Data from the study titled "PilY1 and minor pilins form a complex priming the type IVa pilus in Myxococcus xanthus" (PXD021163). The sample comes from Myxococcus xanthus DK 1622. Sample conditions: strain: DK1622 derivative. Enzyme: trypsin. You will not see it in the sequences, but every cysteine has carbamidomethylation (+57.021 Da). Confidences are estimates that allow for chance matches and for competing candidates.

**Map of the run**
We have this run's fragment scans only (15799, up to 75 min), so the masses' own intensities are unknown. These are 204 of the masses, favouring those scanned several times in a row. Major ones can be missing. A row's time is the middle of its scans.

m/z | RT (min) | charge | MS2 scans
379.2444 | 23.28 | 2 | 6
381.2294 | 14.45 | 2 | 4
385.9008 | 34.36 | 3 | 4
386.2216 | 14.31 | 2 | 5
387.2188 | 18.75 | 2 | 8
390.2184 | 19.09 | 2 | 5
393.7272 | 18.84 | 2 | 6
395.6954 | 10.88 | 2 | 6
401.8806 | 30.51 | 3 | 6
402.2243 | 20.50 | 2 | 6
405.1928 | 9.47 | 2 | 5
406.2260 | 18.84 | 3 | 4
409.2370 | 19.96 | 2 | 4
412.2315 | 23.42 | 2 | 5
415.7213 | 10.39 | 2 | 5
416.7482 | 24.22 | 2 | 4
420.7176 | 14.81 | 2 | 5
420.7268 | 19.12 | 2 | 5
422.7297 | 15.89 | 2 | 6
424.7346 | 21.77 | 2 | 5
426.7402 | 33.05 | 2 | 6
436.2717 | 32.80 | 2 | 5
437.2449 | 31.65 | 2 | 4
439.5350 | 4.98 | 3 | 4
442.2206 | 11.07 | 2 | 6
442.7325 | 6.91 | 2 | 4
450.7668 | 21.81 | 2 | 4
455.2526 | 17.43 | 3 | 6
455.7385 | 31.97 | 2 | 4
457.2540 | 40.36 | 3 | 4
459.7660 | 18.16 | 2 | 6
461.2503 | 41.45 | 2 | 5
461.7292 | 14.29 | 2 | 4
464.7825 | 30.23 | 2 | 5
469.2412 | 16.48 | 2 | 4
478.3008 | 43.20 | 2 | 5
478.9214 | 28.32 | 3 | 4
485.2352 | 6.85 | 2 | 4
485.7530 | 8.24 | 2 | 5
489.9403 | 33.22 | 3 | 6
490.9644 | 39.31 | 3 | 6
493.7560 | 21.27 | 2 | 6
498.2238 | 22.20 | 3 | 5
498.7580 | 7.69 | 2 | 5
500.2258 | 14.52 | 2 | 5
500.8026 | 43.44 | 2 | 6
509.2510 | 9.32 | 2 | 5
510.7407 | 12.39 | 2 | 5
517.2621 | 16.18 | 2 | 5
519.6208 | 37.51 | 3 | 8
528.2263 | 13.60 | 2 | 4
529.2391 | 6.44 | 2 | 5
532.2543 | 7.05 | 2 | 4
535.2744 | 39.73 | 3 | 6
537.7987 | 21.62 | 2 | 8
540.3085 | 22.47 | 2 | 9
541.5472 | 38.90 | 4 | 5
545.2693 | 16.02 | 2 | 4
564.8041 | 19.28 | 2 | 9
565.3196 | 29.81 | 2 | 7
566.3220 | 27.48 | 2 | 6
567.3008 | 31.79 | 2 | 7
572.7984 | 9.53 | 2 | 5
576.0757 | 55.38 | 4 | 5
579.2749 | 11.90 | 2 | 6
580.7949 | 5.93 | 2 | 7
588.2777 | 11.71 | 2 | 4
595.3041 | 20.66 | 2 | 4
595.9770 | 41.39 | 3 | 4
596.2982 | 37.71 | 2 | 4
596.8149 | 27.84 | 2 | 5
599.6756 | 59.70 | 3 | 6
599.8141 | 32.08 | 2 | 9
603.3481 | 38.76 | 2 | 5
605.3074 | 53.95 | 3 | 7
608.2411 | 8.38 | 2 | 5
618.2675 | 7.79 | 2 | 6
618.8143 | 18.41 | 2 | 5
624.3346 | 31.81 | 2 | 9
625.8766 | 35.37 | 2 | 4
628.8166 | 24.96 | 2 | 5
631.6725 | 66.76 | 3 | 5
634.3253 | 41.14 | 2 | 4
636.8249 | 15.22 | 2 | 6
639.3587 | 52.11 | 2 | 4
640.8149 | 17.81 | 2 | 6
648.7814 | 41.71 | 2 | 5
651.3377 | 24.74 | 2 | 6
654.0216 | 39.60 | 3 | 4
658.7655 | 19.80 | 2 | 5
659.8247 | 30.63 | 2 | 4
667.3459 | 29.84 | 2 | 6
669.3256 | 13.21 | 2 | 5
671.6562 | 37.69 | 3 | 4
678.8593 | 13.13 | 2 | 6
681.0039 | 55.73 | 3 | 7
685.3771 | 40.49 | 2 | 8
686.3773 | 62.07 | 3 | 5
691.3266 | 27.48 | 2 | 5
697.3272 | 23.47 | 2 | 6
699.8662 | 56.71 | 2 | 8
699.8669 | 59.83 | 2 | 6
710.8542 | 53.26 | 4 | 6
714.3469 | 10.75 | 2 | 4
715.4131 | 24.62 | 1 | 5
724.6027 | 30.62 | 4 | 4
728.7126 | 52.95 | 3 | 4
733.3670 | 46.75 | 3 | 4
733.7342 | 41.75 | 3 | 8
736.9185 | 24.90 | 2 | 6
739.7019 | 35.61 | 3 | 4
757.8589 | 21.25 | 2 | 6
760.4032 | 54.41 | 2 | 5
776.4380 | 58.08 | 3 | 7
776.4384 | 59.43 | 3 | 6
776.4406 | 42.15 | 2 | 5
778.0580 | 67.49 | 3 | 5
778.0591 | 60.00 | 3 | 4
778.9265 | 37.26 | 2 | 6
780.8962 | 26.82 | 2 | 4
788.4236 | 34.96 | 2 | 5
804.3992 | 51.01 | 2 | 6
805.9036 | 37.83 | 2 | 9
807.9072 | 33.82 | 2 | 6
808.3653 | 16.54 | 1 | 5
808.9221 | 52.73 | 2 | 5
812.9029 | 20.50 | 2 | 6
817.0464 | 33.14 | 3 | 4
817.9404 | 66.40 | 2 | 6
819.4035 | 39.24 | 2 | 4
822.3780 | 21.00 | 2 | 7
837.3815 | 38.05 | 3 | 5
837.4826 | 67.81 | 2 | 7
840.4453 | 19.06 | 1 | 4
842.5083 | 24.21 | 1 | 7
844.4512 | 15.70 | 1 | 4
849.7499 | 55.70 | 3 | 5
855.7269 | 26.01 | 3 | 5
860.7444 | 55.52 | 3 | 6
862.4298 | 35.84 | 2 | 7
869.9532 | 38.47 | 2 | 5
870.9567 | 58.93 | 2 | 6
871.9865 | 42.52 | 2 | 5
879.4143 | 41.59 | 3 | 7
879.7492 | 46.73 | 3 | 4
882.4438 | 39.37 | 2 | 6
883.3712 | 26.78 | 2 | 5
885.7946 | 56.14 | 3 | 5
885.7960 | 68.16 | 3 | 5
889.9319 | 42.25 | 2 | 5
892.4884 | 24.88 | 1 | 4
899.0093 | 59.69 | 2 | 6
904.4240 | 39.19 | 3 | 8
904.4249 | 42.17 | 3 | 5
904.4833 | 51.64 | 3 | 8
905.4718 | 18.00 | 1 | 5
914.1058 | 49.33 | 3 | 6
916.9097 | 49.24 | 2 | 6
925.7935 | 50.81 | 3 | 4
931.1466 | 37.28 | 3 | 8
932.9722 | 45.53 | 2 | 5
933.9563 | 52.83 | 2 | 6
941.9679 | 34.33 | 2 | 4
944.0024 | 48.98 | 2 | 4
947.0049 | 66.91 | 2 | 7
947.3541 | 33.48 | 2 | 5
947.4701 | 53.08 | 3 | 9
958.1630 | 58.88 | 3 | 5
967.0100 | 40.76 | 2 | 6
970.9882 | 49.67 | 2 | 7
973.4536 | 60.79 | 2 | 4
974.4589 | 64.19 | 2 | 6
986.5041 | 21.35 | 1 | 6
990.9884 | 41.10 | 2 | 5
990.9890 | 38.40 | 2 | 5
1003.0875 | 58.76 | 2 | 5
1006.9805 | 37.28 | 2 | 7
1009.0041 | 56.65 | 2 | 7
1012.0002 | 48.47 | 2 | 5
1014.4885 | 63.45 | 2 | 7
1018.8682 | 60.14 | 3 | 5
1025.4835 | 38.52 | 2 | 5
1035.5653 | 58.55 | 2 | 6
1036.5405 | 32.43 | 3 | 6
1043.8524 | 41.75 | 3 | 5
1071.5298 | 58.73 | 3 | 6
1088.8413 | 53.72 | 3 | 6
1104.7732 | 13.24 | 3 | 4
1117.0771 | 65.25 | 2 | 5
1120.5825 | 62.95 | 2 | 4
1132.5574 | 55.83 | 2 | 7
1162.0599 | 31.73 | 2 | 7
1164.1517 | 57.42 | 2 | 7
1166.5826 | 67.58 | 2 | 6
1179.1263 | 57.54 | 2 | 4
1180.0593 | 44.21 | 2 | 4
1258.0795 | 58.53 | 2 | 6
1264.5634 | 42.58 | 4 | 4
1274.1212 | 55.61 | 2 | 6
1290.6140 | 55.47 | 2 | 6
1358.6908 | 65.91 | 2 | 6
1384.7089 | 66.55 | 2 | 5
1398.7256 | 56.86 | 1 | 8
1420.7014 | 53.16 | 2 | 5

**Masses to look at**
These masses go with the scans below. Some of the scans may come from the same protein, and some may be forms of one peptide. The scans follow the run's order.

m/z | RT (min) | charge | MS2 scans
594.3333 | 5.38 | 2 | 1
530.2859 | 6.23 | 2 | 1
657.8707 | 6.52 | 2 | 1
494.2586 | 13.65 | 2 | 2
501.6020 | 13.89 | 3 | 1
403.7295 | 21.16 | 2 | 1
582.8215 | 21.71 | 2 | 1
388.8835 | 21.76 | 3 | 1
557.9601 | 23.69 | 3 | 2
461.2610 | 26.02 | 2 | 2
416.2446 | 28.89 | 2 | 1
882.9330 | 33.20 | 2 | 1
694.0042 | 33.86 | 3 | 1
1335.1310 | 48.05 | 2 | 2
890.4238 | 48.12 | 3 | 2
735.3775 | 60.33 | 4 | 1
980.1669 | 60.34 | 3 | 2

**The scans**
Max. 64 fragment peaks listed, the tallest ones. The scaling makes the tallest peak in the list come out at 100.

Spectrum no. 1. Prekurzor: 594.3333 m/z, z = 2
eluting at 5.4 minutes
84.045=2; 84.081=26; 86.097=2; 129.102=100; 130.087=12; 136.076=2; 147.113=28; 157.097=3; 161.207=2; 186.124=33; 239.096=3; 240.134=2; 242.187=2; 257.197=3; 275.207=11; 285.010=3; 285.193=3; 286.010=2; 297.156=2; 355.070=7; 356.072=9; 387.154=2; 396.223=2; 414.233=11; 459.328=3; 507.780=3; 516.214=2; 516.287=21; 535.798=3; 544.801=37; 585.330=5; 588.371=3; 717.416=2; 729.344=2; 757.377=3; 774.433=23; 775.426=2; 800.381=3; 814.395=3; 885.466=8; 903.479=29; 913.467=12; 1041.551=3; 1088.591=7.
What it could be:
1. VGKEGEEALKK: 0.99
Protein: Chemotaxis protein MotB (MXAN_0855, Q1DE07)
Assigned peaks:
  129.102 a2
  544.801 y10++
  186.124 internal GK
  903.479 y8
  147.113 y1
  84.081 immonium K-NH3
  774.433 y7
  516.287 y9++
  130.087 y1-NH3
  913.467 b9
  275.207 y2
  414.233 b4
  885.466 y8-H2O
  1088.591 y10
  585.330 parent-H2O++
  285.193 b3
  459.328 y4
  157.097 b2
  257.197 a3
  588.371 y5
  800.381 b8
  507.780 y9-NH3++
  535.798 y10-H2O++
  1041.551 b10
  396.223 b4-H2O
  729.344 b7
  717.416 y6
  242.187 internal LK
  86.097 immonium L/I
  84.045 immonium E-H2O

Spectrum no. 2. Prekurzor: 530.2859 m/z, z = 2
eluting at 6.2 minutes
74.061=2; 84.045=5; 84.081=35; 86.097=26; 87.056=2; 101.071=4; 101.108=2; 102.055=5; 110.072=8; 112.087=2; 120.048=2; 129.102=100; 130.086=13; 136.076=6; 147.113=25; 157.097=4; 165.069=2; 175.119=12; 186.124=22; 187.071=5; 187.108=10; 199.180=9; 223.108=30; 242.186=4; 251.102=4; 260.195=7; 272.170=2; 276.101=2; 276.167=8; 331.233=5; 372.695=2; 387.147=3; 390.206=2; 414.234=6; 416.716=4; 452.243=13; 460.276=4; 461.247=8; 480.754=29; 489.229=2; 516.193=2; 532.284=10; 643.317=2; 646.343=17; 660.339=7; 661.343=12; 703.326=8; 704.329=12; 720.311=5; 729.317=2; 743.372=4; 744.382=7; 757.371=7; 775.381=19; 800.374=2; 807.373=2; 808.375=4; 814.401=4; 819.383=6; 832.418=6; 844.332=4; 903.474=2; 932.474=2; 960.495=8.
Against scan 1, the neutral mass is about 128.09 Da lighter. Recurring here: that scan's b2, b4, b8 and y1. Moved by the same mass, divided by the ion's charge: scan 1's y4 to 331.233 (y3 here), y5 to 460.276 (y4 here), y7 to 646.343 (y6 here), y8 to 775.381 (y7 here), y9++ to 452.243 (y8++ here).
What it could be:
1. VGKEGEEALK: 0.99
Protein: Chemotaxis protein MotB (MXAN_0855, Q1DE07)
Assigned peaks:
  129.102 a2
  84.081 immonium K-NH3
  480.754 y9++
  86.097 immonium L/I
  147.113 y1
  186.124 internal GK
  775.381 y7
  646.343 y6
  452.243 y8++
  130.086 y1-NH3
  960.495 y9
  757.371 y7-H2O
  260.195 y2
  414.234 b4
  102.055 immonium E
  84.045 immonium E-H2O
  331.233 y3
  187.071 internal EG
  242.186 y2-H2O
  460.276 y4
  157.097 b2
  101.108 immonium K
  800.374 b8
  903.474 y8
Looks chimeric with: SYM(ox)QAANTR (2+), giving y1 175.119, b2 251.102, y2 276.167, y3 390.206, y4 461.247, y5 532.284, y6 660.339, y7 807.373

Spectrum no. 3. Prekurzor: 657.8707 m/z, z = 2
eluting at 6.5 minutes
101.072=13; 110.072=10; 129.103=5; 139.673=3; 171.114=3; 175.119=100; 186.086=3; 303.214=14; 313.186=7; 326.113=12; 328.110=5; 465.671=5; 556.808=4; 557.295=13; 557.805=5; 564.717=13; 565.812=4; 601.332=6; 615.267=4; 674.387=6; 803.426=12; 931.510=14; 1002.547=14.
What it could be:
1. LAQAKEELEKR: 0.99
Protein: Chemotaxis protein MotB (MXAN_0855, Q1DE07)
Assigned peaks:
  175.119 y1
  303.214 y2
  931.510 y7
  1002.547 y8
  101.072 immonium Q
  557.295 y9-NH3++
  803.426 y6
  313.186 b3
  601.332 y10++
  674.387 y5
  565.812 y9++
  556.808 y9-H2O++

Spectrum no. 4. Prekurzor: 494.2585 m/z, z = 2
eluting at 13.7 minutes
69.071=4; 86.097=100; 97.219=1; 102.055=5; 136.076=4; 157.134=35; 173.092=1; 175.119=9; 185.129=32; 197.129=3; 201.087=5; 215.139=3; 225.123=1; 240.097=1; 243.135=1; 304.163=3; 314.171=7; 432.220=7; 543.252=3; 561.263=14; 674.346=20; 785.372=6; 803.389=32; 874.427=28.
What it could be:
1. IAELEQER: 0.99
Protein: Chemotaxis protein MotB (MXAN_0855, Q1DE07)
Assigned peaks:
  86.097 immonium L/I
  157.134 a2
  185.129 b2
  803.389 y6
  874.427 y7
  674.346 y5
  561.263 y4
  175.119 y1
  432.220 y3
  314.171 b3
  785.372 y6-H2O
  201.087 internal AE
  102.055 immonium E
  215.139 internal EL-CO
  304.163 y2
  543.252 y4-H2O
  225.123 internal EL-H2O
  173.092 internal AE-CO
  243.135 internal EL

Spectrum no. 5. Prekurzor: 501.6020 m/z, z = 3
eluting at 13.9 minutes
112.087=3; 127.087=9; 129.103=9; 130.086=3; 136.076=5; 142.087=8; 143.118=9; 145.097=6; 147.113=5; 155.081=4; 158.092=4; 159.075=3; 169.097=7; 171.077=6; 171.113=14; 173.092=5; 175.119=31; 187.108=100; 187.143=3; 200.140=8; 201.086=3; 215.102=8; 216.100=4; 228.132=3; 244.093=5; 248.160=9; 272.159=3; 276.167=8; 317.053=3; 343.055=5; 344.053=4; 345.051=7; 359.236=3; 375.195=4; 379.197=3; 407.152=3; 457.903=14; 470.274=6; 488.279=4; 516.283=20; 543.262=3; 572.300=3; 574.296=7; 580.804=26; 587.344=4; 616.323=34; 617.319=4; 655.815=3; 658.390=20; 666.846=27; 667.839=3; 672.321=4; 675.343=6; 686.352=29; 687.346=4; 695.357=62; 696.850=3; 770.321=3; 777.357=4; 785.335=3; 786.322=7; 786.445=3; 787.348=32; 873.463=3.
What it could be:
1. LGTAESRLTAGAAER: 0.99
Protein: Chemotaxis protein MotB (MXAN_0855, Q1DE07)
Assigned peaks:
  695.357 y14++
  616.323 y12++
  175.119 y1
  686.352 y14-H2O++
  666.846 y13++
  580.804 y11++
  516.283 y10++
  171.113 b2
  143.118 a2
  574.296 y6
  145.097 internal TA-CO
  675.343 y7
  173.092 internal TA
  158.092 y1-NH3
  155.081 internal TA-H2O
  375.195 y3
  112.087 immonium R-NH3
  272.159 b3
  159.075 internal GT
  201.086 internal AE

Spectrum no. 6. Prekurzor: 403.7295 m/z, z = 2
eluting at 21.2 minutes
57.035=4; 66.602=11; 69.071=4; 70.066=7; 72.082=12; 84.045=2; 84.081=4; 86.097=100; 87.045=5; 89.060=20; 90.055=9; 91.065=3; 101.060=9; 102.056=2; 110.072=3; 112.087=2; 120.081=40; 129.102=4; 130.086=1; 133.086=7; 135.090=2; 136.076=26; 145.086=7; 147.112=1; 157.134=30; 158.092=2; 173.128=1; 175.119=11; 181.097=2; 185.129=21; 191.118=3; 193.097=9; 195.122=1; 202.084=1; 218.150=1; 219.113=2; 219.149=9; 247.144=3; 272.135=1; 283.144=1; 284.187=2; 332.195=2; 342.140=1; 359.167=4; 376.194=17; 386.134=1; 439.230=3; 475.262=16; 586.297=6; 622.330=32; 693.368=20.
What it could be:
1. IAFVSNR: 0.50
2. LAFVSNR: 0.50
I/L variants: identical fragment masses.
Protein: Tol-Pal system protein TolB (tolB, Q1D0D0)
Assigned peaks under the best match:
  86.097 immonium L/I
  120.081 immonium F
  622.330 y5
  157.134 a2
  185.129 b2
  693.368 y6
  376.194 y3
  475.262 y4
  72.082 immonium V
  175.119 y1
  219.149 internal FV-CO
  359.167 y3-NH3
  191.118 internal AF-CO
  247.144 internal FV
  332.195 b3
  112.087 immonium R-NH3
  158.092 y1-NH3
  219.113 internal AF
  272.135 y2-NH3
  202.084 internal SN

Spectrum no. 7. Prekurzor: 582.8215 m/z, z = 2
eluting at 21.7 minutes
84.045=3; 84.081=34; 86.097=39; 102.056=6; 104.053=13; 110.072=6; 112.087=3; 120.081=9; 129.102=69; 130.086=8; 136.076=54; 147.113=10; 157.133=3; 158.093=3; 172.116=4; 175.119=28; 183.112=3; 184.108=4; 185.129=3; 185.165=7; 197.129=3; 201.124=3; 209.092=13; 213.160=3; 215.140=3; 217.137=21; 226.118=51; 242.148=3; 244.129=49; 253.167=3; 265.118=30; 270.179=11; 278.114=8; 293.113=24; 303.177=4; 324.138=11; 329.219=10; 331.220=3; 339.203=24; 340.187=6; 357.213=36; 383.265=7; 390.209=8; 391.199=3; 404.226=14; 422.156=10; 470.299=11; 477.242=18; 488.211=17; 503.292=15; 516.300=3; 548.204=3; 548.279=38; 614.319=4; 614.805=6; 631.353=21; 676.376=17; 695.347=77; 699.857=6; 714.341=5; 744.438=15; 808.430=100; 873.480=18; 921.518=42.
What it could be:
1. DKILFASGSAR: 0.99
Protein: Chemotaxis protein MotB (MXAN_0855, Q1DE07)
Assigned peaks:
  808.430 y8
  695.347 y7
  226.118 b2-H2O
  244.129 b2
  921.518 y9
  86.097 immonium L/I
  548.279 y6
  357.213 b3
  84.081 immonium K-NH3
  175.119 y1
  339.203 b3-H2O
  477.242 y5
  470.299 b4
  329.219 a3
  120.081 immonium F
  390.209 y4
  340.187 b3-NH3
  158.093 y1-NH3
  516.300 y10-H2O++
  112.087 immonium R-NH3
Looks chimeric with: YEELQVTAGR (2+), giving b2 293.113, y3 303.177, y4 404.226, b3 422.156, y5 503.292, y6 631.353, y7 744.438, y8 873.480

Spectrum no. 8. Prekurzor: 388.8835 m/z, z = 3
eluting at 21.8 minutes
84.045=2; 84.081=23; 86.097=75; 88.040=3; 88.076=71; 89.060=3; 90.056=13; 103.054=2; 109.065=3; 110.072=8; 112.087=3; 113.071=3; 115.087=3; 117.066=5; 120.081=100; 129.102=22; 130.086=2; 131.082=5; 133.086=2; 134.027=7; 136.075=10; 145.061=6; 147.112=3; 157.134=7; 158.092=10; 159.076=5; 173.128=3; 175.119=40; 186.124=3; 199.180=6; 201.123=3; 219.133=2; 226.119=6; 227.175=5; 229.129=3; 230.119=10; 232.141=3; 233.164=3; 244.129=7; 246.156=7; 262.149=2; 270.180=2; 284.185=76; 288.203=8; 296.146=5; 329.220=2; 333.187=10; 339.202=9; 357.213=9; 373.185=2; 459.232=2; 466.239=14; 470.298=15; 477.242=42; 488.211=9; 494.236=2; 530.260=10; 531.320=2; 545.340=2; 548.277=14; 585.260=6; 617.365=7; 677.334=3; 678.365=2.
The same neutral mass as scan 7, in a different charge state and at about the same time. Recurring here: that scan's b2, b3, b4, y1, y5 and y6.
What it could be:
1. DKILFASGSAR: 0.99
Protein: Chemotaxis protein MotB (MXAN_0855, Q1DE07)
Assigned peaks:
  120.081 immonium F
  86.097 immonium L/I
  477.242 y5
  175.119 y1
  84.081 immonium K-NH3
  470.298 b4
  548.277 y6
  158.092 y1-NH3
  333.187 y3
  230.119 y5-H2O++
  357.213 b3
  339.202 b3-H2O
  617.365 b5
  246.156 y2
  244.129 b2
  226.119 b2-H2O
  199.180 internal IL-CO
  145.061 internal SG
  159.076 internal AS
  117.066 internal SG-CO
  227.175 internal IL
  131.082 internal AS-CO
  229.129 y2-NH3
  112.087 immonium R-NH3
  677.334 y7-H2O
  88.040 a1
  459.232 y5-H2O
  329.220 a3
  373.185 y4-NH3

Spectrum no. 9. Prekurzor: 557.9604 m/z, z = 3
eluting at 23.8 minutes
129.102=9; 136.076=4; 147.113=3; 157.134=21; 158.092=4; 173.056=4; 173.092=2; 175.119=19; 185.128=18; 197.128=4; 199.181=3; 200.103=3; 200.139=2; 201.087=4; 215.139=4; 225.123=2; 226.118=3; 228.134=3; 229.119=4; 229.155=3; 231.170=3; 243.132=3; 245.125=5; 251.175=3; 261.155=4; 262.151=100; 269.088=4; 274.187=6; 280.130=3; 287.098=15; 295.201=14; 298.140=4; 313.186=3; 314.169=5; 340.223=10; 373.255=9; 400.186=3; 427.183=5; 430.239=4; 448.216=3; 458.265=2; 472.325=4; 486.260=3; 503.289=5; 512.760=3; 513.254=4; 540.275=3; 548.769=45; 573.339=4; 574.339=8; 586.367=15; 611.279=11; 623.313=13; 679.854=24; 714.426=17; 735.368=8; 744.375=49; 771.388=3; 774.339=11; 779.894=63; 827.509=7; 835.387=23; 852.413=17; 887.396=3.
Relative to scan 4, the neutral mass is about 684.36 Da heavier. Shared peaks include that scan's b2, b3 and y1.
What it could be:
1. IAELEQEREALNTR: 0.99
Protein: Chemotaxis protein MotB (MXAN_0855, Q1DE07)
Assigned peaks:
  779.894 y13++
  744.375 y12++
  679.854 y11++
  157.134 a2
  175.119 y1
  185.128 b2
  623.313 y10++
  735.368 y12-H2O++
  503.289 y4
  314.169 b3
  158.092 y1-NH3
  430.239 y7++
  771.388 y13-NH3++
Looks chimeric with: DGNLQNVVVR (2+), giving b2 173.056, y2 274.187, b3 287.098, y3 373.255, y4 472.325, y5 586.367, y6 714.426, y7 827.509

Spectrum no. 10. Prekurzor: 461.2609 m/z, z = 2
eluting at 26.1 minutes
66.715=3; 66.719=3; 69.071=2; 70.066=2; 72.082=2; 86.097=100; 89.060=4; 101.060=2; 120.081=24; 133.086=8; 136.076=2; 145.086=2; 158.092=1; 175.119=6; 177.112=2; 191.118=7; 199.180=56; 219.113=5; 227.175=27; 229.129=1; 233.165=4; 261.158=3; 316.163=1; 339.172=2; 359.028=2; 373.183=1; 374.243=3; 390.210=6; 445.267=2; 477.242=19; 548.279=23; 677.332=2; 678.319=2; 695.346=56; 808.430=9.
Compared with scan 7, this peptide measures about 243.12 Da lighter. The peaks in common include scan 7's y1, y4, y5, y6, y7 and y8. Shifted by that mass: that scan's b4 to 227.175 (b2 here).
What it could be:
1. ILFASGSAR: 0.99
Protein: Chemotaxis protein MotB (MXAN_0855, Q1DE07)
Assigned peaks:
  86.097 immonium L/I
  695.346 y7
  199.180 a2
  227.175 b2
  120.081 immonium F
  548.279 y6
  477.242 y5
  808.430 y8
  191.118 internal FA-CO
  175.119 y1
  390.210 y4
  219.113 internal FA
  233.165 internal LF-CO
  374.243 b3
  261.158 internal LF
  677.332 y7-H2O
  339.172 y7-H2O++
  678.319 y7-NH3
  158.092 y1-NH3
  316.163 y3-NH3
  229.129 y2-NH3
  373.183 y4-NH3

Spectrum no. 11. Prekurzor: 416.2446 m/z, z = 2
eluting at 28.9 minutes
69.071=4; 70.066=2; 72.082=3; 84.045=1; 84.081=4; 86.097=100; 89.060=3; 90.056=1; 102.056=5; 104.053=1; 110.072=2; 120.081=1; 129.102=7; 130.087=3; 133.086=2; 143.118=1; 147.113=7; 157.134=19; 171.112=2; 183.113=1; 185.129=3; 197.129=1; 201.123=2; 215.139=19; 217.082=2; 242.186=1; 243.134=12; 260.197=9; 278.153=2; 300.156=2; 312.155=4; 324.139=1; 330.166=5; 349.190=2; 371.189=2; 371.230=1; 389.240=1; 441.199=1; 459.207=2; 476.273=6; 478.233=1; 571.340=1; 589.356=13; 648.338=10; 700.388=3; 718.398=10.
What it could be:
1. IELSELK: 0.99
Protein: Chemotaxis protein MotB (MXAN_0855, Q1DE07)
Assigned peaks:
  86.097 immonium L/I
  215.139 a2
  589.356 y5
  243.134 b2
  718.398 y6
  260.197 y2
  129.102 y1-H2O
  147.113 y1
  476.273 y4
  102.056 immonium E
  330.166 internal ELS
  312.155 internal ELS-H2O
  84.081 immonium K-NH3
  130.087 y1-NH3
  700.388 y6-H2O
  217.082 internal SE
  201.123 internal LS
  459.207 internal ELSE
  571.340 y5-H2O
  389.240 y3
  242.186 y2-H2O
  371.230 y3-H2O
  183.113 internal LS-H2O
  84.045 immonium E-H2O

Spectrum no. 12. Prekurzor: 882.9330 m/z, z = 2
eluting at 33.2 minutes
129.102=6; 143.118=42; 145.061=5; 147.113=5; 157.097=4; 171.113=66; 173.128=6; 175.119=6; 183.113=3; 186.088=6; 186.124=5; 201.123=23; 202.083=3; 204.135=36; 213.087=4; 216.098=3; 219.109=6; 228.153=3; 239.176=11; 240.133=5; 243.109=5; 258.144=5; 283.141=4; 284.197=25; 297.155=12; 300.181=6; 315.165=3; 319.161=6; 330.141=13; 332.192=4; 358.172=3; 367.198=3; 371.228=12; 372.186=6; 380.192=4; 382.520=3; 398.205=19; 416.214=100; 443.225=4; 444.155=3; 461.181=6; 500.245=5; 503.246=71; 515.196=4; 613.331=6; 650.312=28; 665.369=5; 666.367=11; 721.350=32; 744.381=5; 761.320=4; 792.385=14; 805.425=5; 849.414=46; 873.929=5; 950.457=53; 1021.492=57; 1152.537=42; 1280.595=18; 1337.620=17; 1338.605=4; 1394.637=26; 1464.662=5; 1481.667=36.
What it could be:
1. AVISGGQMATGAAFSPDGK: 0.99
Protein: Tol-Pal system protein TolB (tolB, Q1D0D0)
Assigned peaks:
  416.214 y4
  503.246 y5
  171.113 b2
  1021.492 y11
  950.457 y10
  849.414 y9
  1152.537 y12
  143.118 a2
  204.135 y2
  1481.667 y16
  721.350 y7
  650.312 y6
  1394.637 y15
  284.197 b3
  201.123 internal IS
  398.205 y4-H2O
  1280.595 y13
  1337.620 y14
  792.385 y8
  330.141 internal SGGQ
  371.228 b4
  173.128 internal IS-CO
  613.331 b7
  186.088 internal GQ
  319.161 y3
  129.102 y1-H2O
  873.929 parent-H2O++
  258.144 internal ISG
  243.109 internal GGQ
  147.113 y1
  145.061 internal SG
  240.133 internal ISG-H2O
  186.124 y2-H2O
  213.087 internal PD
  202.083 internal SGG
  183.113 internal IS-H2O
  315.165 internal ISGG

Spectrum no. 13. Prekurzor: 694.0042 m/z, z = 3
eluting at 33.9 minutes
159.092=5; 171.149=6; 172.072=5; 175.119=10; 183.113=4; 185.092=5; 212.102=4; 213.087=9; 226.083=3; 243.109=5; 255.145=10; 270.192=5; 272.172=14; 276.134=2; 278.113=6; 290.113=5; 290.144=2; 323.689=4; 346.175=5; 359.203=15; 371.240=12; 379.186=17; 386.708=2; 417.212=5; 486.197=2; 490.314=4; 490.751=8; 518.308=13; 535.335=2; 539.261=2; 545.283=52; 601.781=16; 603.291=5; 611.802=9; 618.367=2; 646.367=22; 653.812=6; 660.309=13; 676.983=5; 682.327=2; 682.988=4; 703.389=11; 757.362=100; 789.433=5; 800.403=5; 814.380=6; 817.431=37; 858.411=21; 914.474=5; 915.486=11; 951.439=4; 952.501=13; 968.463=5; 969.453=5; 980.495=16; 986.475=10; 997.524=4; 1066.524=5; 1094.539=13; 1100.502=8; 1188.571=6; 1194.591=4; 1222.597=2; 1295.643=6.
What it could be:
1. RLTFQGNYNQTPDWSPR: 0.99
Protein: Tol-Pal system protein TolB (tolB, Q1D0D0)
Assigned peaks:
  757.362 y6
  545.283 y4
  817.431 b7
  646.367 b5
  858.411 y7
  379.186 y6++
  980.495 b8
  359.203 y3
  272.172 y2
  518.308 b4
  952.501 a8
  1094.539 b9
  660.309 y5
  371.240 b3
  703.389 b6
  986.475 y8
  175.119 y1
  255.145 y2-NH3
  213.087 internal PD
  611.802 b10++
  490.751 b8++
  653.812 b11-NH3++
  278.113 internal NY
  185.092 internal SP
  243.109 internal NQ
  603.291 b10-NH3++
  159.092 immonium W
  800.403 b7-NH3
  789.433 a7
  270.192 b2
  172.072 internal GN
  968.463 y8-H2O
  490.314 a4
  323.689 b5++
  1222.597 b10
  276.134 internal FQ
  539.261 b9-NH3++
  486.197 internal PDWS

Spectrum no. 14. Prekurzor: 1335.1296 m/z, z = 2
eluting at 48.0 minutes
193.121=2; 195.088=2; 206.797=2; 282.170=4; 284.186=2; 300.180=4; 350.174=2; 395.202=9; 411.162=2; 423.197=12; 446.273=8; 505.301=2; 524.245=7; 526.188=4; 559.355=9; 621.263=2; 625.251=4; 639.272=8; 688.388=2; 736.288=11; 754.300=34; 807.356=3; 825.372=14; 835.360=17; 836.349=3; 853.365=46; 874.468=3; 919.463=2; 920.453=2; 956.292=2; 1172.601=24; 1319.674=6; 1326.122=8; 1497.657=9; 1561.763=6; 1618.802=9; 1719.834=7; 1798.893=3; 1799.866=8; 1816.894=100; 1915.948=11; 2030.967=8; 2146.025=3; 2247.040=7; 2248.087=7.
What it could be:
1. VEGHTDDVPTGGGQFPSNWELSLAR: 0.99
Protein: Chemotaxis protein MotB (MXAN_0855, Q1DE07)
Assigned peaks:
  1816.894 y17
  853.365 b8
  754.300 b7
  1172.601 y10
  835.360 b8-H2O
  825.372 a8
  423.197 b4
  736.288 b7-H2O
  1915.948 y18
  1497.657 b15
  395.202 a4
  559.355 y5
  1618.802 y15
  2030.967 y19
  1799.866 y17-NH3
  639.272 b6
  1326.122 parent-H2O++
  446.273 y4
  1719.834 y16
  2247.040 y21
  524.245 b5
  1319.674 y11
  1561.763 y14
  1798.893 y17-H2O
  2146.025 y20
  874.468 y7
  621.263 b6-H2O
  411.162 internal GHTD
  688.388 y6
  195.088 internal GH

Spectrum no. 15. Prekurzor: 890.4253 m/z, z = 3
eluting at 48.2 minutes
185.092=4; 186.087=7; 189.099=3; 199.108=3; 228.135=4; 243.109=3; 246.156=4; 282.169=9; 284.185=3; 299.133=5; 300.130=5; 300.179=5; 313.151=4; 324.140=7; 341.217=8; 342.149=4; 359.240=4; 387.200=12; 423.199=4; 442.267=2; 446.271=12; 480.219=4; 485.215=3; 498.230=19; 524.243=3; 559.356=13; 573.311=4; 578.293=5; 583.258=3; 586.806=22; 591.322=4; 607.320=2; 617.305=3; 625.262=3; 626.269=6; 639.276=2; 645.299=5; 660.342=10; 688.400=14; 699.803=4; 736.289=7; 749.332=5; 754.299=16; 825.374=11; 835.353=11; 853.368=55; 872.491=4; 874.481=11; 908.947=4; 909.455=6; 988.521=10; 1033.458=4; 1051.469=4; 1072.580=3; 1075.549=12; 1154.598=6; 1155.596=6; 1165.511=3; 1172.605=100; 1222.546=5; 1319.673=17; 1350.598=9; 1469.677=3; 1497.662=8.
Same neutral mass as scan 14, in a different charge state and at about the same time. The peaks in common include scan 14's b8, b15, y4, y5, y6, y7, y10 and y11.
What it could be:
1. VEGHTDDVPTGGGQFPSNWELSLAR: 0.99
Protein: Chemotaxis protein MotB (MXAN_0855, Q1DE07)
Assigned peaks:
  1172.605 y10
  853.368 b8
  586.806 y10++
  498.230 internal PTGGGQ
  1319.673 y11
  754.299 b7
  688.400 y6
  559.356 y5
  1075.549 y9
  446.271 y4
  835.353 b8-H2O
  825.374 a8
  874.481 y7
  660.342 y11++
  988.521 y8
  1350.598 b14
  1497.662 b15
  736.289 b7-H2O
  186.087 internal GQ
  909.455 y17++ 13C
  1155.596 y10-H2O 13C
  1154.598 y10-H2O
  578.293 y10-NH3++
  299.133 internal PSN
  1222.546 b13
  300.130 internal GGGQ
  749.332 b15++
  359.240 y3
  246.156 y2
  1051.469 b10
  908.947 y17++
  1033.458 b10-H2O
  185.092 internal PS
  313.151 internal PTGG
  423.199 b4
  583.258 b12++
  199.108 internal PT
  243.109 internal GGQ
  485.215 internal PSNW
  524.243 b5
  1165.511 b12
  639.276 b6

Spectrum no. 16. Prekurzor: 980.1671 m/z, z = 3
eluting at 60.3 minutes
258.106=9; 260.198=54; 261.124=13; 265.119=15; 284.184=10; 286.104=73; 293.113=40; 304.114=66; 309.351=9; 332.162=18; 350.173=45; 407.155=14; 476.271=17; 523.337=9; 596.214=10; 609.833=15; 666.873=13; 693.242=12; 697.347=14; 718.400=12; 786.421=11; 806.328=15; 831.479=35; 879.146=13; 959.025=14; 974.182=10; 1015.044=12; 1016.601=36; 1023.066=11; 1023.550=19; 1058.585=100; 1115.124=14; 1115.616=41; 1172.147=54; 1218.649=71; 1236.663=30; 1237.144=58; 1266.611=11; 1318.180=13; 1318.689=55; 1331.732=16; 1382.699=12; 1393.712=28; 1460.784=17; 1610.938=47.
Compared with scan 11, this peptide measures about 2107.00 Da heavier. Shared peaks include scan 11's y2, y4 and y6.
What it could be:
1. SSEYENLAQSLKQEISDGKIELSELK: 0.99
Protein: Chemotaxis protein MotB (MXAN_0855, Q1DE07)
Assigned peaks:
  1058.585 y19++
  286.104 b3-H2O
  1218.649 y11
  304.114 b3
  1172.147 y21++
  260.198 y2
  293.113 internal EY
  1016.601 y9
  831.479 y7
  1236.663 y22++
  1460.784 y13
  476.271 y4
  1331.732 y12
  609.833 y11++
  265.119 internal EY-CO
  806.328 b7-NH3
  959.025 y17++
  407.155 internal YEN
  1115.124 y20++
  1318.180 y23++
  693.242 b6-NH3
  1382.699 y24++
  718.400 y6
  786.421 y14-NH3++
  1266.611 b23-H2O++
  1023.066 y18++
  974.182 parent-H2O+++
  596.214 b5
  258.106 internal QE

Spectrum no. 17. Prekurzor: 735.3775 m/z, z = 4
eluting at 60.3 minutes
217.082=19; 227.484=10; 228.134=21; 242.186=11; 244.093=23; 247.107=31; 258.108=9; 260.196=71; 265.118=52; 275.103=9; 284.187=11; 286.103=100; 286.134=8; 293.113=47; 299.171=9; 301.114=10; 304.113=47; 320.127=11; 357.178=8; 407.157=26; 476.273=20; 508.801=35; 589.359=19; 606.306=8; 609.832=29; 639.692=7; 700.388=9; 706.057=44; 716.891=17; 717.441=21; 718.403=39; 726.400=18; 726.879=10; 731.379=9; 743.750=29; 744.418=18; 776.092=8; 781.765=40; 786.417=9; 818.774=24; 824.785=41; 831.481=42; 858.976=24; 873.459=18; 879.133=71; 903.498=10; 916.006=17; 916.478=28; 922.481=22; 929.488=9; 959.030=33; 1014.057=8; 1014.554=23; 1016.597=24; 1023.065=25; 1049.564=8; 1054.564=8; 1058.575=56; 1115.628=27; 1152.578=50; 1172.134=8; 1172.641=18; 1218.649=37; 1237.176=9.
The same neutral mass as scan 16, in a different charge state and at about the same time. Shared peaks include that scan's y7, y9, y11, y11++, y17++, y18++, y19++ and y21++.
What it could be:
1. SSEYENLAQSLKQEISDGKIELSELK: 0.99
Protein: Chemotaxis protein MotB (MXAN_0855, Q1DE07)
Assigned peaks:
  286.103 b3-H2O
  260.196 y2
  879.133 y23+++
  1058.575 y19++
  265.118 internal EY-CO
  293.113 internal EY
  304.113 b3
  706.057 y19+++
  831.481 y7
  824.785 y22+++
  781.765 y21+++
  718.403 y6
  1218.649 y11
  508.801 y9++
  959.030 y17++
  609.832 y11++
  743.750 y20+++
  407.157 internal YEN
  1023.065 y18++
  1016.597 y9
  858.976 y15++
  244.093 internal EN
  1014.554 y18-NH3++
  228.134 internal NL
  476.273 y4
  217.082 internal SE
  589.359 y5
  1172.641 y21++ 13C
  242.186 y2-H2O
  258.108 internal QE
  275.103 internal EY-H2O
  299.171 internal NLA
  700.388 y6-H2O
  786.417 y14-NH3++
  1172.134 y21++
  357.178 internal ENL
  1014.057 y18-H2O++
  1049.564 y19-H2O++
  639.692 y17+++

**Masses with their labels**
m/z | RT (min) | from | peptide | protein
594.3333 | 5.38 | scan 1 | VGKEGEEALKK | Chemotaxis protein MotB (Q1DE07)
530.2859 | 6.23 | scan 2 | VGKEGEEALK | Chemotaxis protein MotB (Q1DE07)
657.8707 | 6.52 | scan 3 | LAQAKEELEKR | Chemotaxis protein MotB (Q1DE07)
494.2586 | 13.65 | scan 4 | IAELEQER | Chemotaxis protein MotB (Q1DE07)
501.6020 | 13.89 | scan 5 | LGTAESRLTAGAAER | Chemotaxis protein MotB (Q1DE07)
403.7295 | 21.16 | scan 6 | IAFVSNR (I or L uncertain) | tolB
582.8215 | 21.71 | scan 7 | DKILFASGSAR | Chemotaxis protein MotB (Q1DE07)
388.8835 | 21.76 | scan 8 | DKILFASGSAR | Chemotaxis protein MotB (Q1DE07)
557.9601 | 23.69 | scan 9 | IAELEQEREALNTR | Chemotaxis protein MotB (Q1DE07)
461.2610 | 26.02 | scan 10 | ILFASGSAR | Chemotaxis protein MotB (Q1DE07)
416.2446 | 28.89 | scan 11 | IELSELK | Chemotaxis protein MotB (Q1DE07)
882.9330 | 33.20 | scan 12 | AVISGGQMATGAAFSPDGK | tolB
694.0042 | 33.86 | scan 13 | RLTFQGNYNQTPDWSPR | tolB
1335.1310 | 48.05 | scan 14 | VEGHTDDVPTGGGQFPSNWELSLAR | Chemotaxis protein MotB (Q1DE07)
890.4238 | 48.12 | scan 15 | VEGHTDDVPTGGGQFPSNWELSLAR | Chemotaxis protein MotB (Q1DE07)
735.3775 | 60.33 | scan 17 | SSEYENLAQSLKQEISDGKIELSELK | Chemotaxis protein MotB (Q1DE07)
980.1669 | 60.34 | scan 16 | SSEYENLAQSLKQEISDGKIELSELK | Chemotaxis protein MotB (Q1DE07)

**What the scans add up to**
- Scans 1, 2, 3, 4, 5, 7, 8, 9, 10, 11, 14, 15, 16 and 17: 11 peptides of Chemotaxis protein MotB (MXAN_0855, Q1DE07). These scans cover residues 59-87, 111-147, 156-177 and 192-216 of its 267 residues.
- Scans 6, 12 and 13: 3 peptides of Tol-Pal system protein TolB (tolB, Q1D0D0). These scans cover residues 233-251, 298-304 and 322-338 of its 431 residues.